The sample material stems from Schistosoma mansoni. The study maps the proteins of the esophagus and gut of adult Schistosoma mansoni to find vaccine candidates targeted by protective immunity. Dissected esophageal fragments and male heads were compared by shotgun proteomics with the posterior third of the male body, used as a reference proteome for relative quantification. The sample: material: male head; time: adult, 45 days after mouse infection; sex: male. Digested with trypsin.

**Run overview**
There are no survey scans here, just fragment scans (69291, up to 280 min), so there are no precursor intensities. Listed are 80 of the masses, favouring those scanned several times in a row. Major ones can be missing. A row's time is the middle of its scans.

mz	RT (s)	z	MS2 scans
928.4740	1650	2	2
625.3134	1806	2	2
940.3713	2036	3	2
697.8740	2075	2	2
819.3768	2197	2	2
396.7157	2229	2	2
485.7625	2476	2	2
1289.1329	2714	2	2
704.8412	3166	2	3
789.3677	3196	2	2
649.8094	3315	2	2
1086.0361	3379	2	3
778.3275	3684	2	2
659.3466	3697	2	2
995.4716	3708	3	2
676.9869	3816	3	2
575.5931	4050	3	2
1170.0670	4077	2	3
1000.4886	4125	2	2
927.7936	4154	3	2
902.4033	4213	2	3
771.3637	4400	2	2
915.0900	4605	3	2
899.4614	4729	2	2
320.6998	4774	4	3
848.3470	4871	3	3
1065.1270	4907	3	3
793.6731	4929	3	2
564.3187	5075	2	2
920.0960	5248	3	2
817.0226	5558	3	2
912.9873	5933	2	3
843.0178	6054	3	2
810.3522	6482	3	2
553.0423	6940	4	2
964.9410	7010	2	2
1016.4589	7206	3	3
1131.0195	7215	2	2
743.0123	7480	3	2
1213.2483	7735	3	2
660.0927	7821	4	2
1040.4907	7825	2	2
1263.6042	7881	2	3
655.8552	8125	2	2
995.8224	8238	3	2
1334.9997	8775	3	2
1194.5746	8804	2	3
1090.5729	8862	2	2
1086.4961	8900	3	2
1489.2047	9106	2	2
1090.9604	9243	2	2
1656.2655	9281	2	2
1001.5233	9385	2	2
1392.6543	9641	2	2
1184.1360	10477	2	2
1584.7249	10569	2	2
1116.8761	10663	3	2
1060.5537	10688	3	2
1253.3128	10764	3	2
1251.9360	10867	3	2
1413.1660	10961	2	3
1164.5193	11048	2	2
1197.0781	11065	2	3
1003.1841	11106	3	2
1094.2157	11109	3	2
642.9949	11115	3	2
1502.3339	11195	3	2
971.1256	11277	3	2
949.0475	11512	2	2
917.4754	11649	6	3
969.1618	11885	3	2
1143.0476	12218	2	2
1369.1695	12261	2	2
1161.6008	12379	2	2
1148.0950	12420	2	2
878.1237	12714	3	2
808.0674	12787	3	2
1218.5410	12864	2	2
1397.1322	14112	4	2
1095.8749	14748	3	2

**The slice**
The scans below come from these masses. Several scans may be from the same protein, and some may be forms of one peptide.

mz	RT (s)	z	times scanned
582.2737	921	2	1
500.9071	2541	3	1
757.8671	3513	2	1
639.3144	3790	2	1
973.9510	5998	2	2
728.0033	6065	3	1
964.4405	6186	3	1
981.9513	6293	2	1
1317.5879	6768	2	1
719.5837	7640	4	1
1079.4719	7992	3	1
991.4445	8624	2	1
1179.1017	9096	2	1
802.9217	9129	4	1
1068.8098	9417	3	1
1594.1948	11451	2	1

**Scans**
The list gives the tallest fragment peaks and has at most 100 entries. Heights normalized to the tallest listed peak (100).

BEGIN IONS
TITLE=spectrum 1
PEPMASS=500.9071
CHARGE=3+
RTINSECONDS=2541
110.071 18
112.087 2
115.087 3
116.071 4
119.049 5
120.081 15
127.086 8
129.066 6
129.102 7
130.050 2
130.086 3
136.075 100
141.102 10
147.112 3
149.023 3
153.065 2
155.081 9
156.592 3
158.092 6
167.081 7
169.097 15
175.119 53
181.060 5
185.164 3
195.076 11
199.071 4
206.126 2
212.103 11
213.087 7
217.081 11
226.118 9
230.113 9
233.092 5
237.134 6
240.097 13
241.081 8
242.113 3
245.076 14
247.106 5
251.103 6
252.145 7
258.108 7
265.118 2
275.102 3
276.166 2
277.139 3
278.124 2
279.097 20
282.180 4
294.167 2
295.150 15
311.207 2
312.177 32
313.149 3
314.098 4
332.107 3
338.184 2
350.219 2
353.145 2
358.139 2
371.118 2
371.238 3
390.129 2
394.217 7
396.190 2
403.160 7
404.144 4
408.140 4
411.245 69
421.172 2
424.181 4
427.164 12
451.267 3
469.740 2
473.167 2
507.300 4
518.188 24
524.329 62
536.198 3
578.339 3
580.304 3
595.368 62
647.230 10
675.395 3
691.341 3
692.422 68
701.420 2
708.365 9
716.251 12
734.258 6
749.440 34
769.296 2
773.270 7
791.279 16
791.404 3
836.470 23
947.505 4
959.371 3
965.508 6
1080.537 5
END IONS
Likeliest peptide: QEYDESGPAIVHR
How sure: 0.99
Protein: a variant or close relative of Actin-2 (P53471)
Identified fragments: [(136.075, "Imm-Y"), (411.245, "y3"), (692.422, "y6"), (595.368, "y5"), (524.329, "y4"), (175.119, "y1"), (749.440, "y7"), (312.177, "y2"), (518.188, "b4-H2O"), (836.470, "y8"), (279.097, "internal YD"), (110.071, "Imm-H"), (791.279, "b7-H2O"), (295.150, "y2-NH3"), (169.097, "internal PA"), (245.076, "internal DE"), (240.097, "b2-H2O"), (217.081, "internal ES"), (141.102, "internal PA-CO"), (647.230, "b5-H2O"), (155.081, "internal GP"), (230.113, "a2"), (226.118, "internal GPA"), (241.081, "b2-NH3"), (127.086, "internal GP-CO"), (258.108, "b2"), (403.160, "b3-H2O"), (394.217, "y3-NH3"), (251.103, "internal YD-CO"), (158.092, "y1-NH3"), (734.258, "b6-H2O"), (237.134, "internal VH"), (965.508, "y9"), (1080.537, "y10"), (404.144, "b3-NH3"), (408.140, "internal EYD"), (947.505, "y9-H2O"), (199.071, "internal ES-H2O"), (282.180, "internal PAI"), (314.098, "internal DES-H2O"), (507.300, "y4-NH3"), (675.395, "y6-NH3"), (578.339, "y5-NH3"), (313.149, "internal SGPA"), (959.371, "b9-H2O"), (332.107, "internal DES"), (536.198, "b4"), (242.113, "internal SGP"), (156.592, "y2²⁺"), (421.172, "b3"), (390.129, "internal EYD-H2O"), (294.167, "y2-H2O"), (112.087, "Imm-R-NH3"), (206.126, "y3²⁺"), (350.219, "internal IVH")]

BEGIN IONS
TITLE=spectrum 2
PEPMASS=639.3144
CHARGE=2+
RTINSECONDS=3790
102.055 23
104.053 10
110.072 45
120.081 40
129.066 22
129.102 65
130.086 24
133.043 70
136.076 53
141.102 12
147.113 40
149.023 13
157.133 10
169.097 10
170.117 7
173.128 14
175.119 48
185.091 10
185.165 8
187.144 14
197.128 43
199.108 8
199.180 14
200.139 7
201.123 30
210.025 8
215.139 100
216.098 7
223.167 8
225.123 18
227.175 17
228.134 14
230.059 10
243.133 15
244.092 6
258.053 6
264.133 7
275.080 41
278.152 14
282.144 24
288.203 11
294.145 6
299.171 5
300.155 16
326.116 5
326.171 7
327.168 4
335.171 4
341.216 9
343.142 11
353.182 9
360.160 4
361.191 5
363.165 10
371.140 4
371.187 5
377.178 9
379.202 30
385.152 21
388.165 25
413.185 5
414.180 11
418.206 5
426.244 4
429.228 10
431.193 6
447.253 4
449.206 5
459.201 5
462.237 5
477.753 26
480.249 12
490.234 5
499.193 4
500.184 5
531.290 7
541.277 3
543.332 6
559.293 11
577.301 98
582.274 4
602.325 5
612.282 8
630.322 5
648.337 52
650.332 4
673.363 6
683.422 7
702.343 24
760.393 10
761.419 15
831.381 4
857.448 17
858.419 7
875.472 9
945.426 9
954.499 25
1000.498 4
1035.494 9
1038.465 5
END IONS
Likeliest peptide: EIC(cam)NLAPTTMK
How sure: 0.99
Protein: a variant or close relative of Actin-2 (P53471)
Identified fragments: [(215.139, "a2"), (577.301, "y5"), (133.043, "Imm-C(cam)"), (129.102, "y1-H2O"), (648.337, "y6"), (147.113, "y1"), (379.202, "y3"), (388.165, "internal IC(cam)N"), (282.144, "internal PTT-H2O"), (130.086, "y1-NH3"), (102.055, "a1"), (385.152, "b3-H2O"), (225.123, "b2-H2O"), (857.448, "y8-H2O"), (300.155, "internal PTT"), (761.419, "y7"), (243.133, "b2"), (278.152, "y2"), (480.249, "y4"), (559.293, "y5-H2O"), (429.228, "y8-H2O²⁺"), (104.053, "Imm-M"), (1035.494, "y9"), (875.472, "y8"), (612.282, "b5-H2O"), (431.193, "internal PTTM"), (459.201, "internal C(cam)NLA"), (299.171, "internal NLA"), (462.237, "y4-H2O"), (500.184, "b4-NH3"), (361.191, "y3-H2O"), (499.193, "b4-H2O")]
Further peaks fit a co-eluting peptide: MSINEPLDSDR/2 at m/z 638.80, with y1 175.119, y3 377.178, y6 702.343, y7 831.381, y8 945.426

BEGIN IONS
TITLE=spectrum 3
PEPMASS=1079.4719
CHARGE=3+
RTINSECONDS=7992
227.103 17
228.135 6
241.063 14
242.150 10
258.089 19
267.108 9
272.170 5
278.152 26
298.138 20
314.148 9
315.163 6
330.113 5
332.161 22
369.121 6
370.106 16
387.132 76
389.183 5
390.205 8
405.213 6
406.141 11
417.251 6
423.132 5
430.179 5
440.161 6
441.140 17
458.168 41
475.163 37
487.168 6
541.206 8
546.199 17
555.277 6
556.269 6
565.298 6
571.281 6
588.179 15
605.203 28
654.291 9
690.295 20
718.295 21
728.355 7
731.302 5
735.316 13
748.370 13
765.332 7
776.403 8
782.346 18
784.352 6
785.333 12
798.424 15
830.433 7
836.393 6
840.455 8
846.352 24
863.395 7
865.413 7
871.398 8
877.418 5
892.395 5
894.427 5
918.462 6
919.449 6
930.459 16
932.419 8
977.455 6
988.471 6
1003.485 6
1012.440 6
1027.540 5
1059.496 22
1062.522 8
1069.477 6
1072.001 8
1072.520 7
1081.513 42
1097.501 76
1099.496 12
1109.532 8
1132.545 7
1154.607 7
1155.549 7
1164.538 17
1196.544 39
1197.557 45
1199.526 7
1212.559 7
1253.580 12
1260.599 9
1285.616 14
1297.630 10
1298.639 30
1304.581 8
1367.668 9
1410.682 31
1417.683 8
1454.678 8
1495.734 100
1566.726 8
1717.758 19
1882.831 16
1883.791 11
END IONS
Likeliest peptide: C(cam)PEAM(ox)LQPSFLGM(ox)EC(cam)SGIHETTYSSIMK
How sure: 0.90
Protein: a variant or close relative of Actin-2 (P53471)
Identified fragments: [(387.132, "b3"), (1197.557, "y10 isotope"), (458.168, "b4"), (1196.544, "y10"), (605.203, "b5"), (278.152, "y2"), (846.352, "b7"), (1059.496, "y9"), (332.161, "internal AM(ox)L"), (718.295, "b6"), (690.295, "a6"), (298.138, "internal PEA"), (258.089, "b2"), (782.346, "b7-CH4SO"), (1882.831, "y17-CH4SO"), (930.459, "y8"), (654.291, "b6-CH4SO"), (541.206, "b5-CH4SO"), (728.355, "y6"), (369.121, "b3-H2O"), (405.213, "internal SFLG"), (565.298, "y5"), (440.161, "b4-H2O"), (389.183, "internal M(ox)LQ")]

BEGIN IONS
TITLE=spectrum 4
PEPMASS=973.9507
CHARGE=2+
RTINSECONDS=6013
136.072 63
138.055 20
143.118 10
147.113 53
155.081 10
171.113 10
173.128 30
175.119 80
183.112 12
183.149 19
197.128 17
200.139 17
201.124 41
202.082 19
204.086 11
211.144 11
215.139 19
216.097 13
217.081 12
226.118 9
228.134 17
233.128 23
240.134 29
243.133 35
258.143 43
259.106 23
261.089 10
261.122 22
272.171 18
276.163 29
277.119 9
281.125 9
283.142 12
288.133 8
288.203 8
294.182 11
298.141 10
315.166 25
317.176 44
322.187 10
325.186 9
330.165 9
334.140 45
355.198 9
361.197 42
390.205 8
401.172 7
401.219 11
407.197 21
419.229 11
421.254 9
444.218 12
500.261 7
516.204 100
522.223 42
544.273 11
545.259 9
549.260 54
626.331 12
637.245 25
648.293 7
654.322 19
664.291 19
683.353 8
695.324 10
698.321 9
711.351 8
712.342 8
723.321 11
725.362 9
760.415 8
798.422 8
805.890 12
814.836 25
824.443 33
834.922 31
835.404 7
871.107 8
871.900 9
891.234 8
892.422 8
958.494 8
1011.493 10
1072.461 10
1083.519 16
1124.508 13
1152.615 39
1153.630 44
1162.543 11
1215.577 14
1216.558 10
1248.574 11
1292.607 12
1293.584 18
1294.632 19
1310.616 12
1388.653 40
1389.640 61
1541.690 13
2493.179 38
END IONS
Likeliest peptide: YPIE(me)HGIVSNWDDMEK
How sure: 0.85
Protein: a variant or close relative of Actin-2 (P53471)
Identified fragments: [(147.113, "y1"), (258.143, "y2-H2O"), (522.223, "y4"), (824.443, "b7"), (637.245, "y5"), (233.128, "a2"), (261.122, "b2"), (407.197, "y3"), (654.322, "b5"), (1293.584, "y11"), (626.331, "a5"), (683.353, "a6"), (711.351, "b6"), (892.422, "y15²⁺")]

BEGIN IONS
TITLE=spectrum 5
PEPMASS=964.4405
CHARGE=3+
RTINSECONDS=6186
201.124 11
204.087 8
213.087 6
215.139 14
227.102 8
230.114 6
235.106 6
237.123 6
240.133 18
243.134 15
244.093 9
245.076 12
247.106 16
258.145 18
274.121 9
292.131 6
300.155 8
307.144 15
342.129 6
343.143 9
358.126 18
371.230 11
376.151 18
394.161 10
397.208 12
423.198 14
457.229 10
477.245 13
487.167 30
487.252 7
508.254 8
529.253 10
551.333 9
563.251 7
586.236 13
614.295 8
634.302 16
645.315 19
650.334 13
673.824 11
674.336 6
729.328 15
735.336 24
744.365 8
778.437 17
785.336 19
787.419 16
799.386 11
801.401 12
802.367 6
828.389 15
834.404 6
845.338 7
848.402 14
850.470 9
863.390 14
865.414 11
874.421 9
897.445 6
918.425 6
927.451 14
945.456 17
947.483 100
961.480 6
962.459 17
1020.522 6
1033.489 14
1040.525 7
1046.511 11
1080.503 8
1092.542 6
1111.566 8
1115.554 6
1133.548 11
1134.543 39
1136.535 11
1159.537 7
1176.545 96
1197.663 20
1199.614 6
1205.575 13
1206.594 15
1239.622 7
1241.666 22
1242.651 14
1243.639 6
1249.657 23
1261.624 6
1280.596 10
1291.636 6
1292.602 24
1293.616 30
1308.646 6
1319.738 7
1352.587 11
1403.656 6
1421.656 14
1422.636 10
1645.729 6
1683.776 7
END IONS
Likeliest peptide: EKLC(cam)YVALDFDQEM(ox)STASHSSSLEK
How sure: 0.90
Protein: a variant or close relative of Actin-2 (P53471)
Identified fragments: [(258.145, "b2"), (240.133, "b2-H2O"), (945.456, "y9"), (927.451, "y9-H2O"), (650.334, "y6"), (371.230, "b3"), (1046.511, "y10"), (1133.548, "y11"), (1280.596, "y12"), (874.421, "y8"), (1239.622, "b10"), (1092.542, "b9"), (1115.554, "y11-H2O")]
Further peaks fit a co-eluting peptide: YTELESATAVQEESGWK/2 at m/z 964.44, with b3 394.161, y4 477.245, y6 735.336, y7 863.390, y8 962.459, y10 1134.543, y11 1205.575, y13 1421.656

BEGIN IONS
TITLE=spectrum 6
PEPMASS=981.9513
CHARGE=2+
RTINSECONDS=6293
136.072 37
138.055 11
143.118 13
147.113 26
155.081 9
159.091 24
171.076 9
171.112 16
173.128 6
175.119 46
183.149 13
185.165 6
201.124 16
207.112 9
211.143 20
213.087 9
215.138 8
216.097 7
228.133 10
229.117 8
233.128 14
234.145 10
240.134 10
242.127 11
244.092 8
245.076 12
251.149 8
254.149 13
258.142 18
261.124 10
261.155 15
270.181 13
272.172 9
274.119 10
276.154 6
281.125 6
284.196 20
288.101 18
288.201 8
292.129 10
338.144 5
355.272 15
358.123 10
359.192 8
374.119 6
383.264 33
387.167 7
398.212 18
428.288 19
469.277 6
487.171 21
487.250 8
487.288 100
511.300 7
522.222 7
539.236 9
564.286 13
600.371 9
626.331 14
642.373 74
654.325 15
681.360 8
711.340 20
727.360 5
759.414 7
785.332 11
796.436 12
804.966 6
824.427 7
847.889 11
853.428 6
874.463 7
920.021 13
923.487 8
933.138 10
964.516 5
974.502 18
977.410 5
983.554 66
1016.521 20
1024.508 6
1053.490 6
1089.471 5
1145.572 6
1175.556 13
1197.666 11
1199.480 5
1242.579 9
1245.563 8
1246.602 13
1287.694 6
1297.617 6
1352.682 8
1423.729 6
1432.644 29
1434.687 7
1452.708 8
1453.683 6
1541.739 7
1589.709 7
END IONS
Likeliest peptide: YPIE(me)HGIVSNWDDM(ox)EK
How sure: 0.35
Protein: a variant or close relative of Actin-2 (P53471), if the peptide is right
Identified fragments: [(147.113, "y1"), (159.091, "Imm-W"), (711.340, "b6"), (258.142, "y2-H2O"), (654.325, "b5"), (626.331, "a5"), (233.128, "a2"), (796.436, "a7"), (261.124, "b2"), (923.487, "b8"), (359.192, "y3-CH4SO"), (824.427, "b7"), (1589.709, "y13"), (276.154, "y2")]

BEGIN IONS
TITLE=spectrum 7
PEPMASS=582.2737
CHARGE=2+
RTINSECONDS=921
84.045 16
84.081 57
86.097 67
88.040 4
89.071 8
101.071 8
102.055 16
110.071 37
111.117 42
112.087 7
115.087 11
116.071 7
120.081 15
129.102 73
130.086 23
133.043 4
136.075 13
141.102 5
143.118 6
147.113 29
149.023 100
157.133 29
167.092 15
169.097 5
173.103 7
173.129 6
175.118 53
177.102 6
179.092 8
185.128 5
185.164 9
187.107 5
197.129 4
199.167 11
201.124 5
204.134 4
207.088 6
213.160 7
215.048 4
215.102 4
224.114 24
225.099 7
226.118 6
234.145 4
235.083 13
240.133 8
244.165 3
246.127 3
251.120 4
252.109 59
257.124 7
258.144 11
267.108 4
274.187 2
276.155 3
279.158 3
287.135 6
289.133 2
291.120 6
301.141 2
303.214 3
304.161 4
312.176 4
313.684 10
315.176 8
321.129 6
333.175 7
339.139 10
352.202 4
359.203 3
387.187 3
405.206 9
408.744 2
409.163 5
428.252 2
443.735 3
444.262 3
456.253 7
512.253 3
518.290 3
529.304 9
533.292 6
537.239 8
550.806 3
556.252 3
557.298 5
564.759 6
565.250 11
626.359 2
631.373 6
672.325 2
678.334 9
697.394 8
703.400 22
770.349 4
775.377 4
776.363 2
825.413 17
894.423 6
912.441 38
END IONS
Likeliest peptide: GH(cam)SFTTTAER
How sure: 0.60
Protein: a variant or close relative of Actin-2 (P53471), if the peptide is right
Identified fragments: [(252.109, "b2"), (175.118, "y1"), (912.441, "y8"), (110.071, "Imm-H"), (224.114, "a2"), (825.413, "y7"), (102.055, "Imm-E"), (84.045, "Imm-E-H2O"), (120.081, "Imm-F"), (339.139, "b3"), (678.334, "y6"), (112.087, "Imm-R-NH3"), (321.129, "b3-H2O"), (287.135, "y2-NH3"), (894.423, "y8-H2O"), (304.161, "y2")]

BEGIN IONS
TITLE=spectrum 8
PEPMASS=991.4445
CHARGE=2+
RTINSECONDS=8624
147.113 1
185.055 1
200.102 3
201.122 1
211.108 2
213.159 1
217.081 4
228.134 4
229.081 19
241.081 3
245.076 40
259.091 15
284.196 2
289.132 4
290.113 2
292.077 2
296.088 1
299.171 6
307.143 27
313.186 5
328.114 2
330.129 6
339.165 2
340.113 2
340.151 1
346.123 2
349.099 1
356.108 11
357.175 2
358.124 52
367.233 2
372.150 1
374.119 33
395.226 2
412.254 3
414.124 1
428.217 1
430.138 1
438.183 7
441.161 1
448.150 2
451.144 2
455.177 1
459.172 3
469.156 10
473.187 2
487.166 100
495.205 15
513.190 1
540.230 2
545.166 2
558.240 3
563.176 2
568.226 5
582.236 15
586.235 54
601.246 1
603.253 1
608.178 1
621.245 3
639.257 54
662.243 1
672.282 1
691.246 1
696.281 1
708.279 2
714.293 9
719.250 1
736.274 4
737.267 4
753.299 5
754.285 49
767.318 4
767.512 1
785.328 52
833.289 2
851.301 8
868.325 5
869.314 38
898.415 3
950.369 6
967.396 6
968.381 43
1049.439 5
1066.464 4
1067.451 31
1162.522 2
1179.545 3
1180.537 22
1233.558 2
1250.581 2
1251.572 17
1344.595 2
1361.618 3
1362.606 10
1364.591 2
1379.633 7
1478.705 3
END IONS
Likeliest peptide: MGDEDVAALVIDNGSGMC(cam)K
How sure: 0.90
Protein: a variant or close relative of Actin-2 (P53471)
Identified fragments: [(639.257, "y6"), (307.143, "y2"), (495.205, "y4"), (582.236, "y5"), (851.301, "y8-NH3"), (438.183, "y3"), (868.325, "y8"), (753.299, "y7"), (736.274, "y7-NH3"), (289.132, "y2-H2O"), (621.245, "y6-H2O"), (290.113, "y2-NH3"), (147.113, "y1")]

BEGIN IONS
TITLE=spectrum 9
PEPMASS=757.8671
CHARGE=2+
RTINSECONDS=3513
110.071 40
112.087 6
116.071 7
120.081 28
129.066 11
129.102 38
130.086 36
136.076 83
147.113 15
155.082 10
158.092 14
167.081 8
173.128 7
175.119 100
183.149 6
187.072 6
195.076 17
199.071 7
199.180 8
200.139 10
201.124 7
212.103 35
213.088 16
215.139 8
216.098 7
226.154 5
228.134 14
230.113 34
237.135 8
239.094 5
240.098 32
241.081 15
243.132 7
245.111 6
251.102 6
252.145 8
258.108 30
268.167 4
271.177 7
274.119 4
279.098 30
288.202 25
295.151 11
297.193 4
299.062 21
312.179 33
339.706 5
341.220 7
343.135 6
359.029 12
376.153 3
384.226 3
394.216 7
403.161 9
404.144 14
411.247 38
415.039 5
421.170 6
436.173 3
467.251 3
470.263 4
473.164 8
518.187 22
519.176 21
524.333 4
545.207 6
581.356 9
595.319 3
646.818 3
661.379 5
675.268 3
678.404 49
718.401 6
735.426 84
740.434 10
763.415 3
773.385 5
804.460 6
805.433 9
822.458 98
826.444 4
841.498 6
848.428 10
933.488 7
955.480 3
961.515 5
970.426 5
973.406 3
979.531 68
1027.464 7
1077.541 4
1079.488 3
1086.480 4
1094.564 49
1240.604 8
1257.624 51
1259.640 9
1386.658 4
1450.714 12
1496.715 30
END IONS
Relative to scan 1, this peptide measures about 14.02 Da heavier. Recurring here: scan 1's b2, b3, y1, y2, y3 and y4. Shifted by that mass: that scan's y9 to 979.531, y10 to 1094.564.
Likeliest peptide: QEYDE(me)SGPAIVHR
How sure: 0.85
Protein: a variant or close relative of Actin-2 (P53471)
Identified fragments: [(175.119, "y1"), (136.076, "Imm-Y"), (979.531, "y9"), (1257.624, "y11"), (1094.564, "y10"), (110.071, "Imm-H"), (411.247, "y3"), (230.113, "a2"), (312.179, "y2"), (240.098, "b2-H2O"), (279.098, "internal YD"), (258.108, "b2"), (518.187, "b4-H2O"), (519.176, "b4-NH3"), (241.081, "b2-NH3"), (158.092, "y1-NH3"), (404.144, "b3-NH3"), (295.151, "y2-NH3"), (155.082, "internal GP"), (403.161, "b3-H2O"), (1240.604, "y11-NH3"), (237.135, "internal VH"), (394.216, "y3-NH3"), (112.087, "Imm-R-NH3"), (251.102, "internal YD-CO"), (421.170, "b3"), (961.515, "y9-H2O"), (1086.480, "b10-H2O"), (524.333, "y4"), (1386.658, "y12"), (1077.541, "y10-NH3"), (973.406, "b9-H2O")]

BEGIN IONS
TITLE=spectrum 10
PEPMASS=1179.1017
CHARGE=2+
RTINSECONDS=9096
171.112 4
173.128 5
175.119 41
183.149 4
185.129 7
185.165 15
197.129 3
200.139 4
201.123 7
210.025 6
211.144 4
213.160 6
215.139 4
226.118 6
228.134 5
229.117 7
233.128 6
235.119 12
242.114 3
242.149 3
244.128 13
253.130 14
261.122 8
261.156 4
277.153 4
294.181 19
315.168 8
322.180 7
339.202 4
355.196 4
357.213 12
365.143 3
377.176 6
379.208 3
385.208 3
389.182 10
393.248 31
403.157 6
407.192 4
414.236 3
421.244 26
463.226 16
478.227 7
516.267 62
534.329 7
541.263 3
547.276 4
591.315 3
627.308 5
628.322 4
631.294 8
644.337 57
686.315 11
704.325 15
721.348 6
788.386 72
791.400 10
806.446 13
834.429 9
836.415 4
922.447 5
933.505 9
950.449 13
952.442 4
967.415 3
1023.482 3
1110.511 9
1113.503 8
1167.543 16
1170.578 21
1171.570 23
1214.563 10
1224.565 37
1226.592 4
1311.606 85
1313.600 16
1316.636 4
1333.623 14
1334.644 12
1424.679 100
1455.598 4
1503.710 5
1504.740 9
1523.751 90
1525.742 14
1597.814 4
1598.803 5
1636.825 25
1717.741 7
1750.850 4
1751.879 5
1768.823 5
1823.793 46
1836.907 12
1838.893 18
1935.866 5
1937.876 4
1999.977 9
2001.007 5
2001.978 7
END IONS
Likeliest peptide: KDLYSNIVLSGGSTMFPGISDR
How sure: 0.90
Protein: a variant or close relative of Actin-2 (P53471)
Identified fragments: [(1424.679, "y14"), (1523.751, "y15"), (1311.606, "y13"), (644.337, "y6"), (175.119, "y1"), (1224.565, "y12"), (1636.825, "y16"), (1170.578, "p-NH3²⁺"), (1167.543, "y11"), (185.165, "internal IV-CO"), (704.325, "b6-NH3"), (244.128, "b2"), (357.213, "b3"), (791.400, "y7"), (834.429, "b7"), (933.505, "b8"), (1110.511, "y10"), (315.168, "internal SNI"), (201.123, "internal LS"), (478.227, "internal LYSN"), (229.117, "internal DL"), (226.118, "b2-H2O"), (377.176, "y3"), (213.160, "internal IV"), (721.348, "b6"), (228.134, "internal NI"), (173.128, "internal LS-CO"), (922.447, "y8"), (2001.007, "y19"), (627.308, "y6-NH3"), (1750.850, "y17"), (171.112, "internal GI"), (355.196, "internal PGIS"), (339.202, "b3-H2O"), (200.139, "internal NI-CO"), (277.153, "internal LY"), (547.276, "y5"), (1023.482, "y9"), (365.143, "internal YSN"), (414.236, "internal SNIV")]

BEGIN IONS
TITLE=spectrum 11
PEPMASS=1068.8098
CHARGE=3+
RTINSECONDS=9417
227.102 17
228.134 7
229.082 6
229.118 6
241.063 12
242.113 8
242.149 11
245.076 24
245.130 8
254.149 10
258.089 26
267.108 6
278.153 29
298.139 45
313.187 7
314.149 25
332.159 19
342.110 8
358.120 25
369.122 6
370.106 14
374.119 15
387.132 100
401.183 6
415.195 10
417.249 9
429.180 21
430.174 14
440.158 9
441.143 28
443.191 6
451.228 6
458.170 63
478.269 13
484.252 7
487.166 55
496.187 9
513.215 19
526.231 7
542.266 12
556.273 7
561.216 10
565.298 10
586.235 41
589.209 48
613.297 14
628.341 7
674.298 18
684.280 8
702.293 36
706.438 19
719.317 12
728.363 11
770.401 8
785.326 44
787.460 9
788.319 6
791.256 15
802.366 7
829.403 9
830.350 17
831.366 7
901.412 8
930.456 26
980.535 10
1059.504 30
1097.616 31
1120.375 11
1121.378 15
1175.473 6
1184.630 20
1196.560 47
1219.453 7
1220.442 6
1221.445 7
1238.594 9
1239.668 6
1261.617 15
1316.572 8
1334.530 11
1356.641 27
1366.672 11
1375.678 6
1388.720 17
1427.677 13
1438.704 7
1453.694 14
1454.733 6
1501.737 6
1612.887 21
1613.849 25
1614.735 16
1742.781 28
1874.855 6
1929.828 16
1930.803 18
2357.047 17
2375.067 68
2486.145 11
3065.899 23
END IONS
Relative to scan 3, the neutral mass is about 31.99 Da lighter. Shared peaks include that scan's b3, b4, y2, y5, y6, y8, y9 and y10.
Likeliest peptide: C(cam)PEAMLQPSFLGMEC(cam)SGIHETTYSSIMK
How sure: 0.99
Protein: a variant or close relative of Actin-2 (P53471)
Identified fragments: [(387.132, "b3"), (2375.067, "y21"), (458.170, "b4"), (589.209, "b5"), (1196.560, "y10"), (298.139, "internal PEA"), (702.293, "b6"), (1059.504, "y9"), (278.153, "y2"), (1742.781, "y15"), (930.456, "y8"), (258.089, "b2"), (314.149, "internal PSF-H2O"), (429.180, "internal PEAM"), (332.159, "internal PSF"), (674.298, "a6"), (830.350, "b7"), (2357.047, "y21-H2O"), (430.174, "a4"), (1453.694, "y13"), (478.269, "y4"), (542.266, "internal PEAML"), (728.363, "y6"), (1366.672, "y12"), (565.298, "y5"), (561.216, "a5"), (829.403, "y7"), (440.158, "b4-H2O"), (684.280, "b6-H2O"), (369.122, "b3-H2O")]

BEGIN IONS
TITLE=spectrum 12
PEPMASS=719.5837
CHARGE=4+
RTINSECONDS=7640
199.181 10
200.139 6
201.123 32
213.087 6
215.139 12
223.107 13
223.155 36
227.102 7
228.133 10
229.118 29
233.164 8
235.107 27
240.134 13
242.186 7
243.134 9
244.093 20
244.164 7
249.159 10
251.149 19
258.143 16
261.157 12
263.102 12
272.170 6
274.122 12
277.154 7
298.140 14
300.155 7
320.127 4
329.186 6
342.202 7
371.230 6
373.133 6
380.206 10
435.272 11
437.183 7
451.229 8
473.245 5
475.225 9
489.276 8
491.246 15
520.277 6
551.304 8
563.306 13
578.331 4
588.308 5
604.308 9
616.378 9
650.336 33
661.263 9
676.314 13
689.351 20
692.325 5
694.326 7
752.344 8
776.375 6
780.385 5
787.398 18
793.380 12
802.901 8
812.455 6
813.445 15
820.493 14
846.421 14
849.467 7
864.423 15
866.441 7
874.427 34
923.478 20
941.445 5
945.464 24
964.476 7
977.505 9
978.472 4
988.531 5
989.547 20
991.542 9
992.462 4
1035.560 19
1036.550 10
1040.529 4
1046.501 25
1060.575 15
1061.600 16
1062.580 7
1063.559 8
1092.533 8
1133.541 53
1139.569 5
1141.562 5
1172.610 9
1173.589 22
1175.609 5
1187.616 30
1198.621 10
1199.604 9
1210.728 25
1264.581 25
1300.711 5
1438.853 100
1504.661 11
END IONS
Relative to scan 5, the neutral mass is about 15.99 Da lighter. The peaks in common include that scan's b2, b3, b9, y6, y8, y9, y10 and y11. Moved by the same mass: that scan's y12 to 1264.581.
Likeliest peptide: EKLC(cam)YVALDFDQEMSTASHSSSLEK
How sure: 0.99
Protein: a variant or close relative of Actin-2 (P53471)
Identified fragments: [(1133.541, "y11"), (874.427, "y8"), (650.336, "y6"), (1264.581, "y12"), (1046.501, "y10"), (945.464, "y9"), (787.398, "y7"), (258.143, "b2"), (864.423, "b7"), (846.421, "b7-H2O"), (563.306, "y5"), (240.134, "b2-H2O"), (676.314, "b5-H2O"), (793.380, "b6"), (1504.661, "y14-NH3"), (977.505, "b8"), (1092.533, "b9"), (752.344, "y14-H2O²⁺"), (437.183, "internal LC(cam)Y"), (300.155, "internal ALD"), (694.326, "b5"), (373.133, "internal DQE"), (776.375, "b6-NH3"), (371.230, "b3"), (992.462, "b17-H2O²⁺"), (320.127, "internal MST")]

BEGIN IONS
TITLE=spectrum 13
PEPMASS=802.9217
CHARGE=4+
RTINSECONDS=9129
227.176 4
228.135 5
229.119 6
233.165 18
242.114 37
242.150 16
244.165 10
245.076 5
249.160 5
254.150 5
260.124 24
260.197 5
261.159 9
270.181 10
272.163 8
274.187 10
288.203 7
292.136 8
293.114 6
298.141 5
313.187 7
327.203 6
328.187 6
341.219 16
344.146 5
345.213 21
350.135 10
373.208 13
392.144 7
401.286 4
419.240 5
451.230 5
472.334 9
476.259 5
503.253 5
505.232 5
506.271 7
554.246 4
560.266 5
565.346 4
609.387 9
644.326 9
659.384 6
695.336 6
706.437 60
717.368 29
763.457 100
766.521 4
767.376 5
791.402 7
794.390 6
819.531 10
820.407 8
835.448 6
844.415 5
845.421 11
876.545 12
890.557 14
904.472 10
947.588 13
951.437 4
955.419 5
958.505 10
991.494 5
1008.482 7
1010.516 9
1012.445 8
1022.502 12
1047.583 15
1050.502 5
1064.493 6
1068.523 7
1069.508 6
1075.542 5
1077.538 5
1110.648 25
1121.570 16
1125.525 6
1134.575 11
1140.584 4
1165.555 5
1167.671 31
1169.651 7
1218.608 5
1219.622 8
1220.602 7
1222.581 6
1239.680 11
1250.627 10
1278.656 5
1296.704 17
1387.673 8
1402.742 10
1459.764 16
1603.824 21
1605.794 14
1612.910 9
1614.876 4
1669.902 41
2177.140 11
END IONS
Likeliest peptide: TTGIVLDSGDGVSHTVPIYEGYALPH(cam)AILR
How sure: 0.30
Not ruled out: TTGIVLDSGDGVSHTVPIYE(cam)GYALPHAILR, probability 0.05
The site of the modification is ambiguous.
Protein: a variant or close relative of Actin-2 (P53471), if the peptide is right
Identified fragments, assuming the first: [(763.457, "y6"), (1669.902, "y14"), (242.114, "b3-H2O"), (1167.671, "y10"), (1110.648, "y9"), (260.124, "b3"), (345.213, "a4"), (1296.704, "y11"), (1459.764, "y12"), (373.208, "b4"), (876.545, "y7"), (270.181, "internal GIV"), (350.135, "internal YEG"), (272.163, "internal TGI"), (288.203, "y2"), (328.187, "internal VLD"), (835.448, "y14²⁺"), (503.253, "internal PIYE"), (476.259, "internal ALPH(cam)"), (254.150, "internal TGI-H2O"), (401.286, "y3")]

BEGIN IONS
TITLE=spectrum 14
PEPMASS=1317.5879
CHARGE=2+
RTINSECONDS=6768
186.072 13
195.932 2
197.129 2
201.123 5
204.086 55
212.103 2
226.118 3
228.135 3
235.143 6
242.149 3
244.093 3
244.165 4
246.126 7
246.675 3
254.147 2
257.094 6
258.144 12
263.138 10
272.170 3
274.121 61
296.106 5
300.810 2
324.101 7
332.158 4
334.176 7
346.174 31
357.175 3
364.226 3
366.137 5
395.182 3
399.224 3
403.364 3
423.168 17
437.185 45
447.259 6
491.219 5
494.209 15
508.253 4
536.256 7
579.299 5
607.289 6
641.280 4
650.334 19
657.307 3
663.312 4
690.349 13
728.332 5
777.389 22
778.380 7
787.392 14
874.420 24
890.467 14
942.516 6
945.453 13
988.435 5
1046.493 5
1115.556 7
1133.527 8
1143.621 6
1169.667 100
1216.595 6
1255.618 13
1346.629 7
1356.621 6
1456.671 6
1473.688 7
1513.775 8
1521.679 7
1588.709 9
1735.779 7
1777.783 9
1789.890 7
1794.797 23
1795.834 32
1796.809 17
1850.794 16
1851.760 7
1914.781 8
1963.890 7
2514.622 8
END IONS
Against scan 5, this peptide measures about 257.14 Da lighter. Shared peaks include scan 5's y6, y8, y9, y10 and y11.
Likeliest peptide: LC(cam)YVALDFDQEM(ox)STASHSSSLEK
How sure: 0.99
Protein: a variant or close relative of Actin-2 (P53471)
Identified fragments: [(274.121, "b2"), (437.185, "b3"), (874.420, "y8"), (650.334, "y6"), (423.168, "internal C(cam)YV"), (1850.794, "y17-CH4SO"), (494.209, "internal C(cam)YVA"), (787.392, "y7"), (945.453, "y9"), (258.144, "y2-H2O"), (1588.709, "y15-CH4SO"), (1914.781, "y17"), (1133.527, "y11"), (1735.779, "y16-CH4SO"), (246.126, "a2"), (334.176, "internal YVA"), (536.256, "b4"), (1963.890, "y18-CH4SO"), (607.289, "b5"), (447.259, "internal YVAL"), (1046.493, "y10"), (508.253, "a4"), (399.224, "internal VALD")]

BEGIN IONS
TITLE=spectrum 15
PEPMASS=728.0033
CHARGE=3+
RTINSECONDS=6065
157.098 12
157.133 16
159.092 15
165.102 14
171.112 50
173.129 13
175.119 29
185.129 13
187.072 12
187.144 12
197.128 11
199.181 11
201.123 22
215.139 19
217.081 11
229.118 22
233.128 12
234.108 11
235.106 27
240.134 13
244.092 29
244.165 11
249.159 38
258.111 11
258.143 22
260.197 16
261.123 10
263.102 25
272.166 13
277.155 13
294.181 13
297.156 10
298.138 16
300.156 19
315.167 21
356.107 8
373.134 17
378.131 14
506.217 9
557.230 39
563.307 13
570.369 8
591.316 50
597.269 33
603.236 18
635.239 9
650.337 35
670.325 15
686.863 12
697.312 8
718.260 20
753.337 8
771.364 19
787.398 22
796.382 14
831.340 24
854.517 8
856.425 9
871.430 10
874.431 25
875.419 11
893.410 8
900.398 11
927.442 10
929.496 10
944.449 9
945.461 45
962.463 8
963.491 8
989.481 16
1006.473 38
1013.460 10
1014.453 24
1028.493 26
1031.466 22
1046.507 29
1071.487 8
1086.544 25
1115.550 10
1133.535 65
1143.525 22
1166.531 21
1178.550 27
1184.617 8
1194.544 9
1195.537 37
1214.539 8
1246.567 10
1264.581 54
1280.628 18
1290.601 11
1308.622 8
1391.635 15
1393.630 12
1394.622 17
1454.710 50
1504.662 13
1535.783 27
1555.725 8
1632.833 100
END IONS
Against scan 12, the neutral mass is about 693.32 Da lighter. Recurring here: that scan's y5, y6, y7, y8, y9, y10, y11 and y12.
Likeliest peptide: VALDFDQEMSTASHSSSLEK
How sure: 0.99
Protein: a variant or close relative of Actin-2 (P53471)
Identified fragments: [(1133.535, "y11"), (1264.581, "y12"), (171.112, "b2"), (945.461, "y9"), (650.337, "y6"), (1046.507, "y10"), (1028.493, "y10-H2O"), (874.431, "y8"), (787.398, "y7"), (258.143, "y2-H2O"), (1031.466, "b9-H2O"), (300.156, "internal ALD"), (771.364, "b7-H2O"), (373.134, "internal DQE"), (1394.622, "y13 isotope"), (378.131, "internal DFD"), (563.307, "y5"), (1504.662, "y14-NH3"), (1393.630, "y13"), (900.398, "b8-H2O"), (1246.567, "y12-H2O"), (1115.550, "y11-H2O"), (927.442, "y9-H2O"), (856.425, "y8-H2O"), (697.312, "y13²⁺")]

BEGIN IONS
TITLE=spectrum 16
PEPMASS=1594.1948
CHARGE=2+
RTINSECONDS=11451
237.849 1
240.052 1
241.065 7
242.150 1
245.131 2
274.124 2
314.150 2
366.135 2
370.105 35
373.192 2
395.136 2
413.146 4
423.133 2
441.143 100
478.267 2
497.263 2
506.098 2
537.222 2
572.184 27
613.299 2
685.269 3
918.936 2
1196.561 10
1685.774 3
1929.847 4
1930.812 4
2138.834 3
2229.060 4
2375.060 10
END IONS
Likeliest peptide: C(pyrocam)PEAMLQPSFLGMEC(cam)SGIHETTYSSIMK
How sure: 0.40
Protein: a variant or close relative of Actin-2 (P53471), if the peptide is right
Identified fragments: [(441.143, "b4"), (370.105, "b3"), (572.184, "b5"), (1196.561, "y10"), (2375.060, "y21"), (241.065, "b2"), (413.146, "a4"), (1930.812, "y17"), (685.269, "b6"), (478.267, "y4"), (373.192, "internal MLQ"), (423.133, "b4-H2O"), (245.131, "internal ML"), (242.150, "internal LQ")]

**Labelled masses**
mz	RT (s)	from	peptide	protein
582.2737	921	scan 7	GH(cam)SFTTTAER (uncertain)	a variant or close relative of Actin-2 (P53471), if the peptide is right
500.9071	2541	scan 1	QEYDESGPAIVHR	a variant or close relative of Actin-2 (P53471)
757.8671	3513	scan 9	QEYDE(me)SGPAIVHR	a variant or close relative of Actin-2 (P53471)
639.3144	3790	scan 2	EIC(cam)NLAPTTMK	a variant or close relative of Actin-2 (P53471)
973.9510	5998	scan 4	YPIE(me)HGIVSNWDDMEK	a variant or close relative of Actin-2 (P53471)
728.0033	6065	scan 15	VALDFDQEMSTASHSSSLEK	a variant or close relative of Actin-2 (P53471)
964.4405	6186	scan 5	EKLC(cam)YVALDFDQEM(ox)STASHSSSLEK	a variant or close relative of Actin-2 (P53471)
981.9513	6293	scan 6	YPIE(me)HGIVSNWDDM(ox)EK (only a guess)	a variant or close relative of Actin-2 (P53471), if the peptide is right
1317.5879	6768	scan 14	LC(cam)YVALDFDQEM(ox)STASHSSSLEK	a variant or close relative of Actin-2 (P53471)
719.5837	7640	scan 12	EKLC(cam)YVALDFDQEMSTASHSSSLEK	a variant or close relative of Actin-2 (P53471)
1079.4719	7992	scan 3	C(cam)PEAM(ox)LQPSFLGM(ox)EC(cam)SGIHETTYSSIMK	a variant or close relative of Actin-2 (P53471)
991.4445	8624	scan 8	MGDEDVAALVIDNGSGMC(cam)K	a variant or close relative of Actin-2 (P53471)
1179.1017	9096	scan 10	KDLYSNIVLSGGSTMFPGISDR	a variant or close relative of Actin-2 (P53471)
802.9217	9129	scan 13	TTGIVLDSGDGVSHTVPIYEGYALPH(cam)AILR (only a guess)	a variant or close relative of Actin-2 (P53471), if the peptide is right
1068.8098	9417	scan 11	C(cam)PEAMLQPSFLGMEC(cam)SGIHETTYSSIMK	a variant or close relative of Actin-2 (P53471)
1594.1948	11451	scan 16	C(pyrocam)PEAMLQPSFLGMEC(cam)SGIHETTYSSIMK (only a guess)	a variant or close relative of Actin-2 (P53471), if the peptide is right

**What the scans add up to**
- Scans 1, 2, 3, 4, 5, 8, 9, 10, 11, 12, 14 and 15: 9 peptides of Actin-2 (P53471) or of its close relatives. Scans 6, 7, 13 and 16 may belong here too.